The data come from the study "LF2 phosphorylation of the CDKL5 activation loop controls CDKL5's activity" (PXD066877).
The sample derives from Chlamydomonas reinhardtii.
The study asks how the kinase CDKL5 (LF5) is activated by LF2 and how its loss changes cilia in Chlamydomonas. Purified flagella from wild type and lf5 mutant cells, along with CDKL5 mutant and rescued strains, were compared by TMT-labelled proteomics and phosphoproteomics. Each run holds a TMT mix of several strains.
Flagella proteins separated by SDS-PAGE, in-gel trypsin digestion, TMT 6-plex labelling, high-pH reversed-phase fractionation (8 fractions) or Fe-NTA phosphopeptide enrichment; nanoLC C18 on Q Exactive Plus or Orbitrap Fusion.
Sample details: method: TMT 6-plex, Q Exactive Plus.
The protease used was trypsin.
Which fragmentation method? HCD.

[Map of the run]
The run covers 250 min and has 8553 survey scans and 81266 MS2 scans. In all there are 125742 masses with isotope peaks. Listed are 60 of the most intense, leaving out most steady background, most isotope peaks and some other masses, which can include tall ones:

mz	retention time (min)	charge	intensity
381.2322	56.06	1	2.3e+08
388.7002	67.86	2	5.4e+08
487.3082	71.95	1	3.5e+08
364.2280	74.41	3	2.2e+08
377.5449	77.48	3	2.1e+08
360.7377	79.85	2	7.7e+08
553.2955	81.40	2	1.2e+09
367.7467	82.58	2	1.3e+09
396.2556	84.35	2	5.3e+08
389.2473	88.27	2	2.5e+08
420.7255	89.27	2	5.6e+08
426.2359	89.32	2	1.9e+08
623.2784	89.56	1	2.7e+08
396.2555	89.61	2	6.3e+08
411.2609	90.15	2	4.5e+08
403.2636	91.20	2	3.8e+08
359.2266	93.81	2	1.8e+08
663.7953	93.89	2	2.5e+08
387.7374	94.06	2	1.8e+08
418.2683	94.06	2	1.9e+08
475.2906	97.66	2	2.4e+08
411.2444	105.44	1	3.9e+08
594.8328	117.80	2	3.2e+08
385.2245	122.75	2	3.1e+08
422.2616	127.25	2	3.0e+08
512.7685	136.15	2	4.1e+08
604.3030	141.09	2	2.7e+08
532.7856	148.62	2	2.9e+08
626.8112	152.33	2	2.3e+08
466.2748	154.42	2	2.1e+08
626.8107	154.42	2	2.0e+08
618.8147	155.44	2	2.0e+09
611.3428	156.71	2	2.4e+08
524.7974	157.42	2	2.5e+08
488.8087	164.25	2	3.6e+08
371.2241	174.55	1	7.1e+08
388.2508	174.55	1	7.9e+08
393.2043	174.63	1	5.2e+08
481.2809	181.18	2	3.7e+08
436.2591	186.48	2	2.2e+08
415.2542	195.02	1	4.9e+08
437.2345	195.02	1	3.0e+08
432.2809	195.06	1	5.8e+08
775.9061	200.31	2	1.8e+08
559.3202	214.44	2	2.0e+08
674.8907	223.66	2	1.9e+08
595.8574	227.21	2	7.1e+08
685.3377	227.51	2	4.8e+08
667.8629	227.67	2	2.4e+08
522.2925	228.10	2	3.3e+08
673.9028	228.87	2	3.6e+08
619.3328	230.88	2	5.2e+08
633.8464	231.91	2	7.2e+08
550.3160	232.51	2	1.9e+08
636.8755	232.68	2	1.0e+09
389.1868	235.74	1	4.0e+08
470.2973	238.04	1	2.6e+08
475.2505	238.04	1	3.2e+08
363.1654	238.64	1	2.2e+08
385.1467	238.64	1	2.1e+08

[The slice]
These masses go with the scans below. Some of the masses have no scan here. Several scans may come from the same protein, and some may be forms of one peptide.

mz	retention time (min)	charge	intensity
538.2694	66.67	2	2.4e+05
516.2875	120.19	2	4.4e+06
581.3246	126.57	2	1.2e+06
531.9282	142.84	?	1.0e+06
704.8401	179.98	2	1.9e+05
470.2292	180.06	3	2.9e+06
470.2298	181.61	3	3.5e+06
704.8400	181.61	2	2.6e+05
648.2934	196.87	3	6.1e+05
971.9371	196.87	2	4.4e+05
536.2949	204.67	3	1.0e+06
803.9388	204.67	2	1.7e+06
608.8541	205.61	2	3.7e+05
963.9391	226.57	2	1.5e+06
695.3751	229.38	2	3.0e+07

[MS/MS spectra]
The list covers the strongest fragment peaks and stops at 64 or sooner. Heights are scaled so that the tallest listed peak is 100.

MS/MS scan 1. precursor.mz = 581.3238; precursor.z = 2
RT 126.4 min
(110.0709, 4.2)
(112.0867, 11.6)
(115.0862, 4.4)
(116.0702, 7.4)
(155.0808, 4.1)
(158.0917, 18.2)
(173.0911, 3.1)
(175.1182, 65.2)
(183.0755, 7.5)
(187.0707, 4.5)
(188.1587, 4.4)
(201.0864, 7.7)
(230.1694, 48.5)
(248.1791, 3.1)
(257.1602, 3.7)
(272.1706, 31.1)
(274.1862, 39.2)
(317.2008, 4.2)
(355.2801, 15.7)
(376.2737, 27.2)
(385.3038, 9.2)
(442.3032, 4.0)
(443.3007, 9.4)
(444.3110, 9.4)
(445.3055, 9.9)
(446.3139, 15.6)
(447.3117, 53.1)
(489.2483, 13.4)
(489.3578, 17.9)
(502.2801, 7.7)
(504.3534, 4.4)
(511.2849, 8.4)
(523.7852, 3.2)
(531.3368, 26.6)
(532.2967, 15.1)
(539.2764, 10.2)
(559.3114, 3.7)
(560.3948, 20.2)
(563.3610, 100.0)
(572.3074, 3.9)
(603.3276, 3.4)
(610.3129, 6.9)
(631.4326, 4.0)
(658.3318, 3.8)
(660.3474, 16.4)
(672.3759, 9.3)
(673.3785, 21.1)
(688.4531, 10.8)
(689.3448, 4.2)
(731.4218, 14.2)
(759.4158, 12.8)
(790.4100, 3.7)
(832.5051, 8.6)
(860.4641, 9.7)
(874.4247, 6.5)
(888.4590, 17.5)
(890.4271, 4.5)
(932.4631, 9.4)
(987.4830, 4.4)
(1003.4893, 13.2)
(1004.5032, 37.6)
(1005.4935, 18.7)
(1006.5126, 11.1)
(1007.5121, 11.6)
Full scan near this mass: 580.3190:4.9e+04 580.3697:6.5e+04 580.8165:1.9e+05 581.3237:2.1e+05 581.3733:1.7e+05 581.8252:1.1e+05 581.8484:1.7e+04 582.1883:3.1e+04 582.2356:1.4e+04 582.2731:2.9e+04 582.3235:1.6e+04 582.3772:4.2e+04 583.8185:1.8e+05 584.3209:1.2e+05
Sequence: [+229.1629]-GTNTGVEVR (0.85); other (0.15)
From: Uncharacterized protein (CHLRE_07g325751v5, A0A2K3DJH0)
Peak assignments: 175.1182 = y1 +R, 274.1862 = y2 +V, 502.2801 = b3 +[+229.1629]-GTN, 603.3276 = b4 +T, 660.3474 = b5 +G, 759.4158 = b6 +V, 888.4590 = b7 +E, 158.0917 = y1-NH3, 257.1602 = y2-NH3, 731.4218 = a6, 860.4641 = a7, 112.0867 = Imm-R-NH3, 230.1694 = whole tag

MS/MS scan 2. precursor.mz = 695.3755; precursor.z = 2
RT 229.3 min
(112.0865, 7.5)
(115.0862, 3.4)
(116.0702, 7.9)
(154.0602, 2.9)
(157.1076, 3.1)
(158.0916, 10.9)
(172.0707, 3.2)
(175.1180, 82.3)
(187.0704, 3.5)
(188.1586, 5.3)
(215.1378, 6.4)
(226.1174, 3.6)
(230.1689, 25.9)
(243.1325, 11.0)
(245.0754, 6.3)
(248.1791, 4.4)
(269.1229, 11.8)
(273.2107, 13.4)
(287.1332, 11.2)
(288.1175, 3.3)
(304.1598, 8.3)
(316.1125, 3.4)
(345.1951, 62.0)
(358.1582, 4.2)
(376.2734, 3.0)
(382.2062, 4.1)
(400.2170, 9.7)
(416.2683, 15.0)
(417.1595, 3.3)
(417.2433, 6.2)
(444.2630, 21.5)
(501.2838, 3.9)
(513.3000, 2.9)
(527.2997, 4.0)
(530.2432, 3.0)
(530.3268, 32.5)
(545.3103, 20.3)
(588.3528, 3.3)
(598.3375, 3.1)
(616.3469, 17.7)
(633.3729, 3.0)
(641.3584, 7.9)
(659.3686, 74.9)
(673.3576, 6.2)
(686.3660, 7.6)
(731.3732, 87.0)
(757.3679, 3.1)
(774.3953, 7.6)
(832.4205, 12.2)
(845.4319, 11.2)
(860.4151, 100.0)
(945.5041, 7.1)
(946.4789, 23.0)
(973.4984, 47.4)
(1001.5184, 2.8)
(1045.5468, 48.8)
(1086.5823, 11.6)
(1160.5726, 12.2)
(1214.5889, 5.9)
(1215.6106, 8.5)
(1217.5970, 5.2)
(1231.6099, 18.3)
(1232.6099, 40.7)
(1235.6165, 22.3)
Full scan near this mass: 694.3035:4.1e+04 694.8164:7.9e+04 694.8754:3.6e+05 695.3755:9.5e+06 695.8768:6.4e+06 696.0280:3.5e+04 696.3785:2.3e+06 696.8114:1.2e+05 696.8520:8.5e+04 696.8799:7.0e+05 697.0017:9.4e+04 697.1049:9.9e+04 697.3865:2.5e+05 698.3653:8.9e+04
Sequence: [+229.1629]-DVTADELLER (0.99)
From: Uncharacterized protein (CHLRE_07g325751v5, A0A2K3DJH0)
Peak assignments: 175.1180 = y1 +R, 304.1598 = y2 +E, 417.2433 = y3 +L, 530.3268 = y4 +L, 659.3686 = y5 +E, 774.3953 = y6 +D, 845.4319 = y7 +A, 946.4789 = y8 +T, 1045.5468 = y9 +V, 345.1951 = b1 +[+229.1629]-D, 444.2630 = b2 +V, 545.3103 = b3 +T, 616.3469 = b4 +A, 731.3732 = b5 +D, 860.4151 = b6 +E, 973.4984 = b7 +L, 1086.5823 = b8 +L, 157.1076 = y1-H2O, 158.0916 = y1-NH3, 287.1332 = y2-NH3, 400.2170 = y3-NH3, 513.3000 = y4-NH3, 641.3584 = y5-H2O, 757.3679 = y6-NH3, 527.2997 = b3-H2O, 598.3375 = b4-H2O, 416.2683 = a2, 588.3528 = a4, 832.4205 = a6, 945.5041 = a7, 686.3660 = precursor-H2O²⁺, 187.0704 = AD internal, 215.1378 = EL-CO internal, 243.1325 = EL internal, 245.0754 = DE internal, 288.1175 = TAD internal, 316.1125 = ADE internal, 358.1582 = DEL internal, 417.1595 = TADE internal, 112.0865 = Imm-R-NH3, 230.1689 = whole tag

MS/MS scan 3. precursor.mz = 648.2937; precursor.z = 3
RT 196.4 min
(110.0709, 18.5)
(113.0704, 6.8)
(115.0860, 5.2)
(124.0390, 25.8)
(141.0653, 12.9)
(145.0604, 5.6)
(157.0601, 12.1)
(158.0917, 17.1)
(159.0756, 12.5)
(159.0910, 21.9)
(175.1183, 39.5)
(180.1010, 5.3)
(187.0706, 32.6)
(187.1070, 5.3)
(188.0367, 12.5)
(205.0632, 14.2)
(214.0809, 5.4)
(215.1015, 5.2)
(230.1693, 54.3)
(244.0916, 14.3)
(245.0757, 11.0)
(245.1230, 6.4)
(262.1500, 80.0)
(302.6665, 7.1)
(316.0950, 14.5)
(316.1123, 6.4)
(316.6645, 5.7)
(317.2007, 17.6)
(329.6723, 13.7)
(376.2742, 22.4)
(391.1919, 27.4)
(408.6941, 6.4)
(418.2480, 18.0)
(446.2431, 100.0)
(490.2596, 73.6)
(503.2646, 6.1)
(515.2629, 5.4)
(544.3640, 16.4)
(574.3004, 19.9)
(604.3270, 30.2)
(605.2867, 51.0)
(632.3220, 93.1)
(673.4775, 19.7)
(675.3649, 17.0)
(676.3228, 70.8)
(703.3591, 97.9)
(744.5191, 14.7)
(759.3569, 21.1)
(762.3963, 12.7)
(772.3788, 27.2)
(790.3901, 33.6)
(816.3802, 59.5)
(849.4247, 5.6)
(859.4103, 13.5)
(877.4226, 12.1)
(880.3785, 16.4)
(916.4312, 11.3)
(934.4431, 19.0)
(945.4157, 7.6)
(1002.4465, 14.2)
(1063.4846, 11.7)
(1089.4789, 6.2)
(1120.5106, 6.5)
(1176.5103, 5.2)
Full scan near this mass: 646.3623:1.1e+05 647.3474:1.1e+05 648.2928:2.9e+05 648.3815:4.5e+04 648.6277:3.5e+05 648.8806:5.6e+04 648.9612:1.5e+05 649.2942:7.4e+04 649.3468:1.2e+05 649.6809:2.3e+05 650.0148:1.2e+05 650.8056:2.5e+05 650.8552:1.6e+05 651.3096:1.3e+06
Sequence: [+229.1629]-SEWASSGEGM[+15.9949]ADVESR (0.99)
From: Uncharacterized protein (CHLRE_07g325751v5, A0A2K3DJH0)
Peak assignments: 175.1183 = y1 +R, 262.1500 = y2 +S, 391.1919 = y3 +E, 490.2596 = y4 +V, 605.2867 = y5 +D, 676.3228 = y6 +A, 880.3785 = y8 +GM[+15.9949], 317.2007 = b1 +[+229.1629]-S, 446.2431 = b2 +E, 632.3220 = b3 +W, 703.3591 = b4 +A, 790.3901 = b5 +S, 877.4226 = b6 +S, 934.4431 = b7 +G, 1063.4846 = b8 +E, 1120.5106 = b9 +G, 158.0917 = y1-NH3, 245.1230 = y2-NH3, 759.3569 = y7-CH4SO, 816.3802 = y8-CH4SO, 1002.4465 = y10-CH4SO, 1089.4789 = y11-CH4SO, 1176.5103 = y12-CH4SO, 772.3788 = b5-H2O, 859.4103 = b6-H2O, 916.4312 = b7-H2O, 418.2480 = a2, 604.3270 = a3, 675.3649 = a4, 762.3963 = a5, 849.4247 = a6, 141.0653 = AS-H2O internal, 145.0604 = SG internal, 159.0756 = AS internal, 187.0706 = GE internal, 187.1070 = DV-CO internal, 205.0632 = GM[+15.9949] internal, 215.1015 = DV internal, 244.0916 = GEG internal, 159.0910 = Imm-W, 230.1693 = whole tag

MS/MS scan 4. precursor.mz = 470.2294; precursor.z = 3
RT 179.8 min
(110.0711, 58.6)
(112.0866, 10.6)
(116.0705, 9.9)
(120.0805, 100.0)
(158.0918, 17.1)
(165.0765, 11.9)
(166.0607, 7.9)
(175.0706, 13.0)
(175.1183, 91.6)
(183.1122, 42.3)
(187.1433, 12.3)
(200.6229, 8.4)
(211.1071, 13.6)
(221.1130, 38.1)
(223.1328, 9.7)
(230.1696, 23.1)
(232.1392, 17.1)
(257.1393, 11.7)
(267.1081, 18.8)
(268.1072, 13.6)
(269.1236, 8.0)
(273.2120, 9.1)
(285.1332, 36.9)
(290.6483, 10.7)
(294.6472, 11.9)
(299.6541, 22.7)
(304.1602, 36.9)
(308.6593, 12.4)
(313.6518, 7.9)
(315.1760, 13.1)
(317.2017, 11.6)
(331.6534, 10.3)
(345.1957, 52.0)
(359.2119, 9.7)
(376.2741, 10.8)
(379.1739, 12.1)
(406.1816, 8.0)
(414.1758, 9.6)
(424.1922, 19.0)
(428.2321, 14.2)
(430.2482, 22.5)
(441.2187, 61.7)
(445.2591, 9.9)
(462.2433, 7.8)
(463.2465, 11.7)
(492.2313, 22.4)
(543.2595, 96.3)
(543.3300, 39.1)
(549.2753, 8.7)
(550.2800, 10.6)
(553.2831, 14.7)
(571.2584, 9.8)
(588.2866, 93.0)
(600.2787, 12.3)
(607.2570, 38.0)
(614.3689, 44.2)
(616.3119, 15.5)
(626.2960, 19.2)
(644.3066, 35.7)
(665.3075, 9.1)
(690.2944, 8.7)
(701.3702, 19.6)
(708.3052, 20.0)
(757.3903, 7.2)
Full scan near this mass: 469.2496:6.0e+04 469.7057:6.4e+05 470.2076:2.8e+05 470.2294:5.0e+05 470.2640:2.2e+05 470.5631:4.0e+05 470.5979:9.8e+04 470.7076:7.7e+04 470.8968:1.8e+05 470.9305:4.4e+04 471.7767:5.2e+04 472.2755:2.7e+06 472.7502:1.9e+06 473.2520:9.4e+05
Sequence: [+229.1629]-DM[+15.9949]DTLFHER (0.99)
From: Uncharacterized protein (CHLRE_07g325751v5, A0A2K3DJH0)
Peak assignments: 175.1183 = y1 +R, 304.1602 = y2 +E, 441.2187 = y3 +H, 221.1130 = y3²⁺, 588.2866 = y4 +F, 294.6472 = y4²⁺, 701.3702 = y5 +L, 345.1957 = b1 +[+229.1629]-D, 492.2313 = b2 +M[+15.9949], 607.2570 = b3 +D, 708.3052 = b4 +T, 158.0918 = y1-NH3, 424.1922 = y3-NH3, 571.2584 = y4-NH3, 428.2321 = b2-CH4SO, 543.2595 = b3-CH4SO, 644.3066 = b4-CH4SO, 690.2944 = b4-H2O, 757.3903 = b5-CH4SO, 317.2017 = a1, 257.1393 = FH-CO internal, 267.1081 = HE internal, 285.1332 = FH internal, 414.1758 = FHE internal, 110.0711 = Imm-H, 112.0866 = Imm-R-NH3, 120.0805 = Imm-F, 230.1696 = whole tag

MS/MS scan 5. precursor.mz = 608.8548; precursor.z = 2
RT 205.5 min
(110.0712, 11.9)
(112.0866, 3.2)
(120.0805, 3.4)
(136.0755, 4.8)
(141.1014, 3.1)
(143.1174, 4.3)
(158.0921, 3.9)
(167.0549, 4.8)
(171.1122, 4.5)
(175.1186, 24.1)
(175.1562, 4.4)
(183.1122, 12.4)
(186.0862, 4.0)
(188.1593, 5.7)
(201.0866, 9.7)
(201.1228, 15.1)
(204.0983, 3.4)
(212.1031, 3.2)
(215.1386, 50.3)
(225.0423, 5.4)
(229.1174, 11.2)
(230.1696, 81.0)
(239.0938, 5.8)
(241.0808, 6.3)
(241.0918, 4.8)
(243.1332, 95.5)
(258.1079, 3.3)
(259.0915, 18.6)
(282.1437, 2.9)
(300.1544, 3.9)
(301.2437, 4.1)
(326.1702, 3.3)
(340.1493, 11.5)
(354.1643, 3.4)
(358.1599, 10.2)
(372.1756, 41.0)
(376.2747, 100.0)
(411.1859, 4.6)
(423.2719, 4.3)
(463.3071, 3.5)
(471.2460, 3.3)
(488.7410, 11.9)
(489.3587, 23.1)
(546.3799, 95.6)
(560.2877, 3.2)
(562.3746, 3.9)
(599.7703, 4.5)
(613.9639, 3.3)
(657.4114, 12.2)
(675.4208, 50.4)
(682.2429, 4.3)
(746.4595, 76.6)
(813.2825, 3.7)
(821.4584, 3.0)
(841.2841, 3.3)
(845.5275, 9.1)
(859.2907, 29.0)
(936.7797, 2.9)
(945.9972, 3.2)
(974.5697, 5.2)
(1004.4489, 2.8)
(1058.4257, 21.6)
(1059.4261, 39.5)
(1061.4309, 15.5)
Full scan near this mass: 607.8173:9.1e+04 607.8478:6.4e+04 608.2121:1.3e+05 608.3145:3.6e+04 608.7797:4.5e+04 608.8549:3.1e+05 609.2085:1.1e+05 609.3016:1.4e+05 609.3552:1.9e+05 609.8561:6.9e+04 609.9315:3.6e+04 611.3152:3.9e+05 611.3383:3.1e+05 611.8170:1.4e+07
Sequence: LEEVAEGLK[+229.1629] (0.99)
From: Uncharacterized protein (CHLRE_07g325751v5, A0A2K3DJH0)
Peak assignments: 376.2747 = y1 +K[+229.1629], 489.3587 = y2 +L, 546.3799 = y3 +G, 675.4208 = y4 +E, 746.4595 = y5 +A, 845.5275 = y6 +V, 423.2719 = y6²⁺, 974.5697 = y7 +E, 243.1332 = b2 +LE, 372.1756 = b3 +E, 471.2460 = b4 +V, 657.4114 = y4-H2O, 354.1643 = b3-H2O, 215.1386 = a2, 143.1174 = VA-CO internal, 171.1122 = VA internal, 201.0866 = AE internal, 201.1228 = EV-CO internal, 229.1174 = EV internal, 241.0808 = EE-H2O internal, 258.1079 = AEG internal, 259.0915 = EE internal, 282.1437 = EVA-H2O internal, 300.1544 = EVA internal, 340.1493 = EEV-H2O internal, 358.1599 = EEV internal, 230.1696 = whole tag

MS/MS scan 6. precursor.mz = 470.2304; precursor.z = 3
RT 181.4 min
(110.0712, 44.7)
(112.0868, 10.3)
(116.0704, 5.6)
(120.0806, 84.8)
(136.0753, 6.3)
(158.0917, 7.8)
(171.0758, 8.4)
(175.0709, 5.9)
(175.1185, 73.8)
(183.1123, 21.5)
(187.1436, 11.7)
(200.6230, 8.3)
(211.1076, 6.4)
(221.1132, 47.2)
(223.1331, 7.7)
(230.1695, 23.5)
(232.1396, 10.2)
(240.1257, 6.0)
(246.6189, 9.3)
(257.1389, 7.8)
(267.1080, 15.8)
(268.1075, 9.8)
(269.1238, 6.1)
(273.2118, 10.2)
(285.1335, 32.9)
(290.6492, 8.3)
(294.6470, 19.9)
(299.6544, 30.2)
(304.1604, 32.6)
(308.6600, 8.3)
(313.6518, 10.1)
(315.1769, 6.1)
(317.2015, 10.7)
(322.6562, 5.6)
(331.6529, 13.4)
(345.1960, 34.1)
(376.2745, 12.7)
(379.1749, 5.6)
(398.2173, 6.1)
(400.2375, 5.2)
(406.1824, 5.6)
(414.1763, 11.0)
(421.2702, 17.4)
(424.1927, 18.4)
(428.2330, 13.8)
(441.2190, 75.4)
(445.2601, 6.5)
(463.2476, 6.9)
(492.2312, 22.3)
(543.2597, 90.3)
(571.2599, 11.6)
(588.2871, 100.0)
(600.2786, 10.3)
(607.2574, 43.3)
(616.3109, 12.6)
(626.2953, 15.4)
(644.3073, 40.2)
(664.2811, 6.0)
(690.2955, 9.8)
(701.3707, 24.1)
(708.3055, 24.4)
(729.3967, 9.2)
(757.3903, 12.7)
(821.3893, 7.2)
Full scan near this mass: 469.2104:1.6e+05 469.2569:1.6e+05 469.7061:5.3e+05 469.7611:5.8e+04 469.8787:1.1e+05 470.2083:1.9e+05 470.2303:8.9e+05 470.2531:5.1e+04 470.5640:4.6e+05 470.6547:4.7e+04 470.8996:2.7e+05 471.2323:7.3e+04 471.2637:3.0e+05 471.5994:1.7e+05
The same precursor as scan 4, but 2 min later. The peaks in common include scan 4's b4, y1, y2, y3, y3²⁺, y4, y4²⁺ and y5.
Sequence: [+229.1629]-DM[+15.9949]DTLFHER (0.99)
From: Uncharacterized protein (CHLRE_07g325751v5, A0A2K3DJH0)
Peak assignments: 175.1185 = y1 +R, 304.1604 = y2 +E, 441.2190 = y3 +H, 221.1132 = y3²⁺, 588.2871 = y4 +F, 294.6470 = y4²⁺, 701.3707 = y5 +L, 345.1960 = b1 +[+229.1629]-D, 492.2312 = b2 +M[+15.9949], 607.2574 = b3 +D, 708.3055 = b4 +T, 821.3893 = b5 +L, 158.0917 = y1-NH3, 424.1927 = y3-NH3, 571.2599 = y4-NH3, 428.2330 = b2-CH4SO, 543.2597 = b3-CH4SO, 644.3073 = b4-CH4SO, 690.2955 = b4-H2O, 757.3903 = b5-CH4SO, 317.2015 = a1, 257.1389 = FH-CO internal, 267.1080 = HE internal, 285.1335 = FH internal, 398.2173 = LFH internal, 414.1763 = FHE internal, 110.0712 = Imm-H, 112.0868 = Imm-R-NH3, 120.0806 = Imm-F, 230.1695 = whole tag

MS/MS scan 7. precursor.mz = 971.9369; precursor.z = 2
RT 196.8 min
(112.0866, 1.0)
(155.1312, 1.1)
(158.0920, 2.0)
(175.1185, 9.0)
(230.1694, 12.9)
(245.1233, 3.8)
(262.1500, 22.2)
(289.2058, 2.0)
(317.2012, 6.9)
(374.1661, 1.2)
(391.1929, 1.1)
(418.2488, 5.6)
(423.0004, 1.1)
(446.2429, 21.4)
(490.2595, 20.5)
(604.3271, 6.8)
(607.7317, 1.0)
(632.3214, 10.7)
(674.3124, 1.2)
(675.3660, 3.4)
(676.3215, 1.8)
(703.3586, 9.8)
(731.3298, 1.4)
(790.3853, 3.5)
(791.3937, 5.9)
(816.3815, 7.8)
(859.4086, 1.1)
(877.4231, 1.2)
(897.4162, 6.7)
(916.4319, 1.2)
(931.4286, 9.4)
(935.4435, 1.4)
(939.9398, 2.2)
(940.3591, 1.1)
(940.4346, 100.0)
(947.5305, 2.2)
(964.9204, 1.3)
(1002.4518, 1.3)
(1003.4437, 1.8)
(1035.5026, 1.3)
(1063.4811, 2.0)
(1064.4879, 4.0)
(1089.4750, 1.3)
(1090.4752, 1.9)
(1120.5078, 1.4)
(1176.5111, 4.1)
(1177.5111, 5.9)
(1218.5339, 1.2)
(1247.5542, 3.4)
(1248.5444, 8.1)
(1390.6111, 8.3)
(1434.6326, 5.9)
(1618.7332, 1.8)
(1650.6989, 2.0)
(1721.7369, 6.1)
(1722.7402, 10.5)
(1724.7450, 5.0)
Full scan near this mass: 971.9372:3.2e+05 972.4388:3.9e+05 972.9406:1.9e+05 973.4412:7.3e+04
Same neutral mass as scan 3, in a different charge state and at about the same time. Recurring here: scan 3's b6, b8, b9, y1, y2, y3, y4 and y6.
Sequence: [+229.1629]-SEWASSGEGM[+15.9949]ADVESR (0.99)
From: Uncharacterized protein (CHLRE_07g325751v5, A0A2K3DJH0)
Peak assignments: 175.1185 = y1 +R, 262.1500 = y2 +S, 391.1929 = y3 +E, 490.2595 = y4 +V, 676.3215 = y6 +AD, 317.2012 = b1 +[+229.1629]-S, 446.2429 = b2 +E, 632.3214 = b3 +W, 703.3586 = b4 +A, 790.3853 = b5 +S, 877.4231 = b6 +S, 1063.4811 = b8 +GE, 1120.5078 = b9 +G, 158.0920 = y1-NH3, 245.1233 = y2-NH3, 374.1661 = y3-NH3, 816.3815 = y8-CH4SO, 1002.4518 = y10-CH4SO, 1089.4750 = y11-CH4SO, 1176.5111 = y12-CH4SO, 859.4086 = b6-H2O, 916.4319 = b7-H2O, 289.2058 = a1, 418.2488 = a2, 604.3271 = a3, 675.3660 = a4, 939.9398 = precursor-CH4SO²⁺, 112.0866 = Imm-R-NH3, 230.1694 = whole tag, 1177.5111 = y12-CH4SO iso1

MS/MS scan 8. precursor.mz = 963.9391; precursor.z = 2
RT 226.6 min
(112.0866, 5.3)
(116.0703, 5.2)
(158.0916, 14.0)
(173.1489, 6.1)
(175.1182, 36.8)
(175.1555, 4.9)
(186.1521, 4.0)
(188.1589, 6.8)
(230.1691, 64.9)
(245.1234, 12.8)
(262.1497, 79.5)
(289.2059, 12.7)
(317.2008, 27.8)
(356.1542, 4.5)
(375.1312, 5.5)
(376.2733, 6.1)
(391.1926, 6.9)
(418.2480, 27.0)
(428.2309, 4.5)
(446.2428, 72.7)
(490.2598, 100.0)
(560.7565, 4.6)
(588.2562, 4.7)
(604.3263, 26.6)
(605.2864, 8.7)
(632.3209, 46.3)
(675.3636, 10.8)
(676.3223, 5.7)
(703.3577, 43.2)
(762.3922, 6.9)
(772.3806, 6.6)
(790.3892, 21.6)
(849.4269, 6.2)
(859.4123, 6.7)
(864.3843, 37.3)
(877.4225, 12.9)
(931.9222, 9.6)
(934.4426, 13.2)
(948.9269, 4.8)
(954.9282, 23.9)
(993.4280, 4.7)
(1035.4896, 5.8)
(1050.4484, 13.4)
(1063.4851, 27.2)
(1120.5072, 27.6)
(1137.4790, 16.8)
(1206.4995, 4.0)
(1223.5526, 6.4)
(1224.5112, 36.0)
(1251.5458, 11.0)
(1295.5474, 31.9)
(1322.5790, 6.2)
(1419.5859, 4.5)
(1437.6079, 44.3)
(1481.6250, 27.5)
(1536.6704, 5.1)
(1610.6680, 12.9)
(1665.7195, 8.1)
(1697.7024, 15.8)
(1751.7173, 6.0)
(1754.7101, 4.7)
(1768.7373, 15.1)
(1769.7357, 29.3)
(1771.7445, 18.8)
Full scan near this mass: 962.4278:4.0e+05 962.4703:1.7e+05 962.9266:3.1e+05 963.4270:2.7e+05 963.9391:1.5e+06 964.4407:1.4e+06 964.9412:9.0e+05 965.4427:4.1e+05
Against scan 7, this peptide measures about 16.00 Da lighter. Shared peaks include scan 7's b6, b8, b9, y1, y2, y3, y4 and y6.
Sequence: [+229.1629]-SEWASSGEGMADVESR (0.99)
From: Uncharacterized protein (CHLRE_07g325751v5, A0A2K3DJH0)
Peak assignments: 175.1182 = y1 +R, 262.1497 = y2 +S, 391.1926 = y3 +E, 490.2598 = y4 +V, 605.2864 = y5 +D, 676.3223 = y6 +A, 864.3843 = y8 +GM, 993.4280 = y9 +E, 1050.4484 = y10 +G, 1137.4790 = y11 +S, 1224.5112 = y12 +S, 1295.5474 = y13 +A, 1481.6250 = y14 +W, 1610.6680 = y15 +E, 317.2008 = b1 +[+229.1629]-S, 446.2428 = b2 +E, 632.3209 = b3 +W, 703.3577 = b4 +A, 790.3892 = b5 +S, 877.4225 = b6 +S, 934.4426 = b7 +G, 1063.4851 = b8 +E, 1120.5072 = b9 +G, 1251.5458 = b10 +M, 1322.5790 = b11 +A, 1437.6079 = b12 +D, 1536.6704 = b13 +V, 1665.7195 = b14 +E, 158.0916 = y1-NH3, 245.1234 = y2-NH3, 588.2562 = y5-NH3, 1206.4995 = y12-H2O, 428.2309 = b2-H2O, 772.3806 = b5-H2O, 859.4123 = b6-H2O, 1419.5859 = b12-H2O, 289.2059 = a1, 418.2480 = a2, 604.3263 = a3, 675.3636 = a4, 762.3922 = a5, 849.4269 = a6, 1035.4896 = a8, 1223.5526 = a10, 954.9282 = precursor-H2O²⁺, 375.1312 = GEGM internal, 112.0866 = Imm-R-NH3, 230.1691 = whole tag

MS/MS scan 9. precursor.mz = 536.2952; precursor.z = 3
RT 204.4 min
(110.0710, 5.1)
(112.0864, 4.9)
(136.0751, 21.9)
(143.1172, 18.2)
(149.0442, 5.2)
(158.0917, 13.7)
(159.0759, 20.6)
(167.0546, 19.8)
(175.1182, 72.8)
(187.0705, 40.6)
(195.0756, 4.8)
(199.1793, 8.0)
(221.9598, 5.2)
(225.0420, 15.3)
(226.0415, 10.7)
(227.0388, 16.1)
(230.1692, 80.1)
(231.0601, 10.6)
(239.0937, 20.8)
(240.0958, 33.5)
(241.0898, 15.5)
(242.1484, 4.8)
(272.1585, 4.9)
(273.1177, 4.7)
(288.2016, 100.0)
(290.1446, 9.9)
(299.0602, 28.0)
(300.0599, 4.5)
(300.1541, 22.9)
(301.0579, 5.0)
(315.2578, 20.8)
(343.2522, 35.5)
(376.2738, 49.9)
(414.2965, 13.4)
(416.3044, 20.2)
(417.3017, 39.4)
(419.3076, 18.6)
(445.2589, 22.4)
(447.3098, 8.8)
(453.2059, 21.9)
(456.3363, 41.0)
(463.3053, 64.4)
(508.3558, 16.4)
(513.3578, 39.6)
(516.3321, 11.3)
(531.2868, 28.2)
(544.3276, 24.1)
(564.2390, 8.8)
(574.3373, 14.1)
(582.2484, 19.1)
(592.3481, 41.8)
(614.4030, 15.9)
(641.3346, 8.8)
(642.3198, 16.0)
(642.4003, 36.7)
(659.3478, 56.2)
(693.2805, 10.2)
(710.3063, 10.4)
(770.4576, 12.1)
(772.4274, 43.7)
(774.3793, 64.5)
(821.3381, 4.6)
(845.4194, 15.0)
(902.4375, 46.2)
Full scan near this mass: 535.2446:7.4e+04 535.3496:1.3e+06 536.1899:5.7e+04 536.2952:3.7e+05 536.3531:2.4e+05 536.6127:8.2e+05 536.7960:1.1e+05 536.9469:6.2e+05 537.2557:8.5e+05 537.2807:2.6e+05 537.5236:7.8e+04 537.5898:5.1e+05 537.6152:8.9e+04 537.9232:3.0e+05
Sequence: [+229.1629]-GTGVDDAGLESK[+229.1629] (0.99)
From: Nicotinate-nucleotide--dimethylbenzimidazole phosphoribosyltransferase (CHLRE_12g555500v5, A0A2K3D5V2)
Peak assignments: 376.2738 = y1 +K[+229.1629], 463.3053 = y2 +S, 592.3481 = y3 +E, 445.2589 = b3 +[+229.1629]-GTG, 544.3276 = b4 +V, 659.3478 = b5 +D, 774.3793 = b6 +D, 845.4194 = b7 +A, 902.4375 = b8 +G, 574.3373 = y3-H2O, 516.3321 = a4, 242.1484 = AGL internal, 300.1541 = GLE internal, 230.1692 = whole tag
Probably mixed in: [+229.1629]-IIGEQQQEYDR (3+), giving 175.1182 = y1, 290.1446 = y2, 453.2059 = y3, 456.3363 = b2, 513.3578 = b3, 582.2484 = y4, 642.4003 = b4, 710.3063 = y5, 770.4576 = b5

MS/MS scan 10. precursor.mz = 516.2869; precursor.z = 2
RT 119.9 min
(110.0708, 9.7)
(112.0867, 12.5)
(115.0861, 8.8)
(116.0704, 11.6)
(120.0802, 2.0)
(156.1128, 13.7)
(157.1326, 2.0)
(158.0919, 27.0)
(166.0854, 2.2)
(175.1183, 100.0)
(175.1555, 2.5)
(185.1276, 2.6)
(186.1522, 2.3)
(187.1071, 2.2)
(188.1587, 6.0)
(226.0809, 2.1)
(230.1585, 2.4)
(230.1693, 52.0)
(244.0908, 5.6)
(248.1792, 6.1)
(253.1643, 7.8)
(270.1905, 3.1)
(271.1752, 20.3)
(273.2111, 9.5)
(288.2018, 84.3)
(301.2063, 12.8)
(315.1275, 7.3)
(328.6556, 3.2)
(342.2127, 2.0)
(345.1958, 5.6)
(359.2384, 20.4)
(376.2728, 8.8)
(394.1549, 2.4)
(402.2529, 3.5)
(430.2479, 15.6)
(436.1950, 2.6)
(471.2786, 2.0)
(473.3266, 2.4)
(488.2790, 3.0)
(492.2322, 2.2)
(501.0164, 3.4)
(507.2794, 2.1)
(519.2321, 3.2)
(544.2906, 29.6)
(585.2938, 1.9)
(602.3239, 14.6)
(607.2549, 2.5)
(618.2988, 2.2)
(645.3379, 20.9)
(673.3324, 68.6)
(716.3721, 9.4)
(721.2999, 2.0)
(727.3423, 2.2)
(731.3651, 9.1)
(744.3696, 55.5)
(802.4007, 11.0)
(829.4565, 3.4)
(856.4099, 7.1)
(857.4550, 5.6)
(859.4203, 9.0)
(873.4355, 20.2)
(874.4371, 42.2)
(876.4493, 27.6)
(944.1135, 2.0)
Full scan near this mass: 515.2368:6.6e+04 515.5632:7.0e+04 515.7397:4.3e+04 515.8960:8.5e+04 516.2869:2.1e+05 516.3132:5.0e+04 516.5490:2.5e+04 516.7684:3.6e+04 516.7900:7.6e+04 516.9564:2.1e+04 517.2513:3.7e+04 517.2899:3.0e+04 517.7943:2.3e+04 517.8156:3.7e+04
Sequence: [+229.1629]-AENEALR (0.99)
From: Uncharacterized protein (CHLRE_07g325751v5, A0A2K3DJH0)
Peak assignments: 175.1183 = y1 +R, 288.2018 = y2 +L, 359.2384 = y3 +A, 488.2790 = y4 +E, 602.3239 = y5 +N, 731.3651 = y6 +E, 301.2063 = b1 +[+229.1629]-A, 430.2479 = b2 +E, 544.2906 = b3 +N, 673.3324 = b4 +E, 744.3696 = b5 +A, 857.4550 = b6 +L, 158.0919 = y1-NH3, 270.1905 = y2-H2O, 271.1752 = y2-NH3, 342.2127 = y3-NH3, 585.2938 = y5-NH3, 727.3423 = b5-NH3, 273.2111 = a1, 402.2529 = a2, 645.3379 = a4, 716.3721 = a5, 829.4565 = a6, 507.2794 = precursor-H2O²⁺, 157.1326 = AL-CO internal, 185.1276 = AL internal, 226.0809 = EN-H2O internal, 244.0908 = EN internal, 315.1275 = NEA internal, 112.0867 = Imm-R-NH3, 230.1693 = whole tag

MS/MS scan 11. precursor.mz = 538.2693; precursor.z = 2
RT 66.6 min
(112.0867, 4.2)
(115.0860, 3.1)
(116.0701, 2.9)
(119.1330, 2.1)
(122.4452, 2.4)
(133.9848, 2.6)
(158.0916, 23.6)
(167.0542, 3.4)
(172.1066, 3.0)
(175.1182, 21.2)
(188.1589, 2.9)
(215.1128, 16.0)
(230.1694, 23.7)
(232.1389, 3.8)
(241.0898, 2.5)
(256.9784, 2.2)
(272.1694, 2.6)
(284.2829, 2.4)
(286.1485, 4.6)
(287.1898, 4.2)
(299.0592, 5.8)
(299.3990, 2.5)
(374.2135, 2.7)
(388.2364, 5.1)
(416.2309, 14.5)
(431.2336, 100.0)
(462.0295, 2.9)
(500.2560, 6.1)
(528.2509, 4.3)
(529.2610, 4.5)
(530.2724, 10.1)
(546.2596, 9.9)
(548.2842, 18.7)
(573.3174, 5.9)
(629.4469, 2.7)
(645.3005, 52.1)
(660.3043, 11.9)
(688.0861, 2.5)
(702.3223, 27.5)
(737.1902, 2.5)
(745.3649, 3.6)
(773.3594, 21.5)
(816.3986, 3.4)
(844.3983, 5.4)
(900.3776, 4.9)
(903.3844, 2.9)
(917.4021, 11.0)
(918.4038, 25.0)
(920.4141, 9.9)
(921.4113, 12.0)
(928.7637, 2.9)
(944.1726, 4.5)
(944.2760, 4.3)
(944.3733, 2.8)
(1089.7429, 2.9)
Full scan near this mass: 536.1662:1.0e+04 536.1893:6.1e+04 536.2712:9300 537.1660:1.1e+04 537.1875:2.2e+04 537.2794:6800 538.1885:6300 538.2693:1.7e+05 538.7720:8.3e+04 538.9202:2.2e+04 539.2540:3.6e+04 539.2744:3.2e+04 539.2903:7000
Sequence: [+229.1629]-GEGGDGAAGR (0.99)
From: Right handed beta helix domain-containing protein (CHLRE_17g731500v5, A0A2K3CR08)
Peak assignments: 175.1182 = y1 +R, 232.1389 = y2 +G, 374.2135 = y4 +AA, 431.2336 = y5 +G, 546.2596 = y6 +D, 660.3043 = y8 +GG, 287.1898 = b1 +[+229.1629]-G, 416.2309 = b2 +E, 530.2724 = b4 +GG, 645.3005 = b5 +D, 702.3223 = b6 +G, 773.3594 = b7 +A, 844.3983 = b8 +A, 158.0916 = y1-NH3, 215.1128 = y2-NH3, 286.1485 = y3-NH3, 528.2509 = y6-H2O, 388.2364 = a2, 745.3649 = a7, 816.3986 = a8, 529.2610 = precursor-H2O²⁺, 112.0867 = Imm-R-NH3, 230.1694 = whole tag

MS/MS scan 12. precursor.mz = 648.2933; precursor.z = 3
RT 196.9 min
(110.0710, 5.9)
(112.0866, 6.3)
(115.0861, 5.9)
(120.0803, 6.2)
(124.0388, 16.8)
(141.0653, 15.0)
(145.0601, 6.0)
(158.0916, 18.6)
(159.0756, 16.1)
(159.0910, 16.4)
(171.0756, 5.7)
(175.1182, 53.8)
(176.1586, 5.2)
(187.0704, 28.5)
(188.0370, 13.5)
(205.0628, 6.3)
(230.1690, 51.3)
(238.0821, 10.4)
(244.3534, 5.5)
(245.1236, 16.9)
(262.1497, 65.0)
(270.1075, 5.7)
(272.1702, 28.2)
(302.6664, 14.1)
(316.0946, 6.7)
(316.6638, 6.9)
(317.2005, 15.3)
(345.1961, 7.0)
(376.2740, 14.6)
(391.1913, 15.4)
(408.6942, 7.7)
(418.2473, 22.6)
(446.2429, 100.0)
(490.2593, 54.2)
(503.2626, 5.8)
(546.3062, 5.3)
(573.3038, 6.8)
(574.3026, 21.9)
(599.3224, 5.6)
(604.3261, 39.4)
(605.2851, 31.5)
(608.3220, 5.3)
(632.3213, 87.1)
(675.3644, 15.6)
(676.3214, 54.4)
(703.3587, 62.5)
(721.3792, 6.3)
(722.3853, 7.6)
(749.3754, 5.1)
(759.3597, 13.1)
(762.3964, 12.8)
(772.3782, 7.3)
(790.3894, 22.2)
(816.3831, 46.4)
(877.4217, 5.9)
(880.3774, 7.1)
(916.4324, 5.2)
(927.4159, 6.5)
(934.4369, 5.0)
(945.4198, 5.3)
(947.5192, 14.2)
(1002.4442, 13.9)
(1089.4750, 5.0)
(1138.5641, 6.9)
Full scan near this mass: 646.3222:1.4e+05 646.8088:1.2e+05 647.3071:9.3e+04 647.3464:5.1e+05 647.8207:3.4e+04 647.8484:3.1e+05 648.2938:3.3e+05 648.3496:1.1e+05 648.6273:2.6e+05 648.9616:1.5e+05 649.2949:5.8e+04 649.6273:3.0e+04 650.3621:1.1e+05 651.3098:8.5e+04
Same neutral mass as scan 7, in a different charge state and at about the same time. The peaks in common include that scan's b4, b5, b6, y1, y2, y3, y4 and y6.
Sequence: [+229.1629]-SEWASSGEGM[+15.9949]ADVESR (0.99)
From: Uncharacterized protein (CHLRE_07g325751v5, A0A2K3DJH0)
Peak assignments: 175.1182 = y1 +R, 262.1497 = y2 +S, 391.1913 = y3 +E, 490.2593 = y4 +V, 605.2851 = y5 +D, 676.3214 = y6 +A, 880.3774 = y8 +GM[+15.9949], 317.2005 = b1 +[+229.1629]-S, 446.2429 = b2 +E, 632.3213 = b3 +W, 703.3587 = b4 +A, 790.3894 = b5 +S, 877.4217 = b6 +S, 934.4369 = b7 +G, 158.0916 = y1-NH3, 245.1236 = y2-NH3, 759.3597 = y7-CH4SO, 816.3831 = y8-CH4SO, 945.4198 = y9-CH4SO, 1002.4442 = y10-CH4SO, 1089.4750 = y11-CH4SO, 772.3782 = b5-H2O, 916.4324 = b7-H2O, 418.2473 = a2, 604.3261 = a3, 675.3644 = a4, 762.3964 = a5, 141.0653 = AS-H2O internal, 145.0601 = SG internal, 159.0756 = AS internal, 187.0704 = GE internal, 205.0628 = GM[+15.9949] internal, 112.0866 = Imm-R-NH3, 159.0910 = Imm-W, 230.1690 = whole tag

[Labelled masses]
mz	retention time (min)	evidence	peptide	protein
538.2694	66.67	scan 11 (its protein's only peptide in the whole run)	[+229.1629]-GEGGDGAAGR	Right handed beta helix domain-containing protein (A0A2K3CR08) (rests on one peptide)
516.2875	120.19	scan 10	[+229.1629]-AENEALR	Uncharacterized protein (A0A2K3DJH0)
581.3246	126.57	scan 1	[+229.1629]-GTNTGVEVR	Uncharacterized protein (A0A2K3DJH0)
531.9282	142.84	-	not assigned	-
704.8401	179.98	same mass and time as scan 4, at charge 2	[+229.1629]-DM[+15.9949]DTLFHER	Uncharacterized protein (A0A2K3DJH0)
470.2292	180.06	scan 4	[+229.1629]-DM[+15.9949]DTLFHER	Uncharacterized protein (A0A2K3DJH0)
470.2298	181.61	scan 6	[+229.1629]-DM[+15.9949]DTLFHER	Uncharacterized protein (A0A2K3DJH0)
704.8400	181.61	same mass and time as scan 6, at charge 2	[+229.1629]-DM[+15.9949]DTLFHER	Uncharacterized protein (A0A2K3DJH0)
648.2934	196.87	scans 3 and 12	[+229.1629]-SEWASSGEGM[+15.9949]ADVESR	Uncharacterized protein (A0A2K3DJH0)
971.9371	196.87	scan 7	[+229.1629]-SEWASSGEGM[+15.9949]ADVESR	Uncharacterized protein (A0A2K3DJH0)
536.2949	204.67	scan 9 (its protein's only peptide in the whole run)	[+229.1629]-GTGVDDAGLESK[+229.1629]	Nicotinate-nucleotide--dimethylbenzimidazole phosphoribosyltransferase (A0A2K3D5V2) (rests on one peptide)
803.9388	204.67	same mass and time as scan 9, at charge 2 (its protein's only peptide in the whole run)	[+229.1629]-GTGVDDAGLESK[+229.1629]	Nicotinate-nucleotide--dimethylbenzimidazole phosphoribosyltransferase (A0A2K3D5V2) (rests on one peptide)
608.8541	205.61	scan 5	LEEVAEGLK[+229.1629]	Uncharacterized protein (A0A2K3DJH0)
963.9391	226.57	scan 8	[+229.1629]-SEWASSGEGMADVESR	Uncharacterized protein (A0A2K3DJH0)
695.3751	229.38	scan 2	[+229.1629]-DVTADELLER	Uncharacterized protein (A0A2K3DJH0)

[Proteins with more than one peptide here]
- Scans 1, 2, 3, 4, 5, 6, 7, 8, 10 and 12: 6 peptides of Uncharacterized protein (CHLRE_07g325751v5, A0A2K3DJH0). These scans cover residues 2-10, 67-76, 119-134, 371-377, 478-486 and 493-501 of its 754 residues.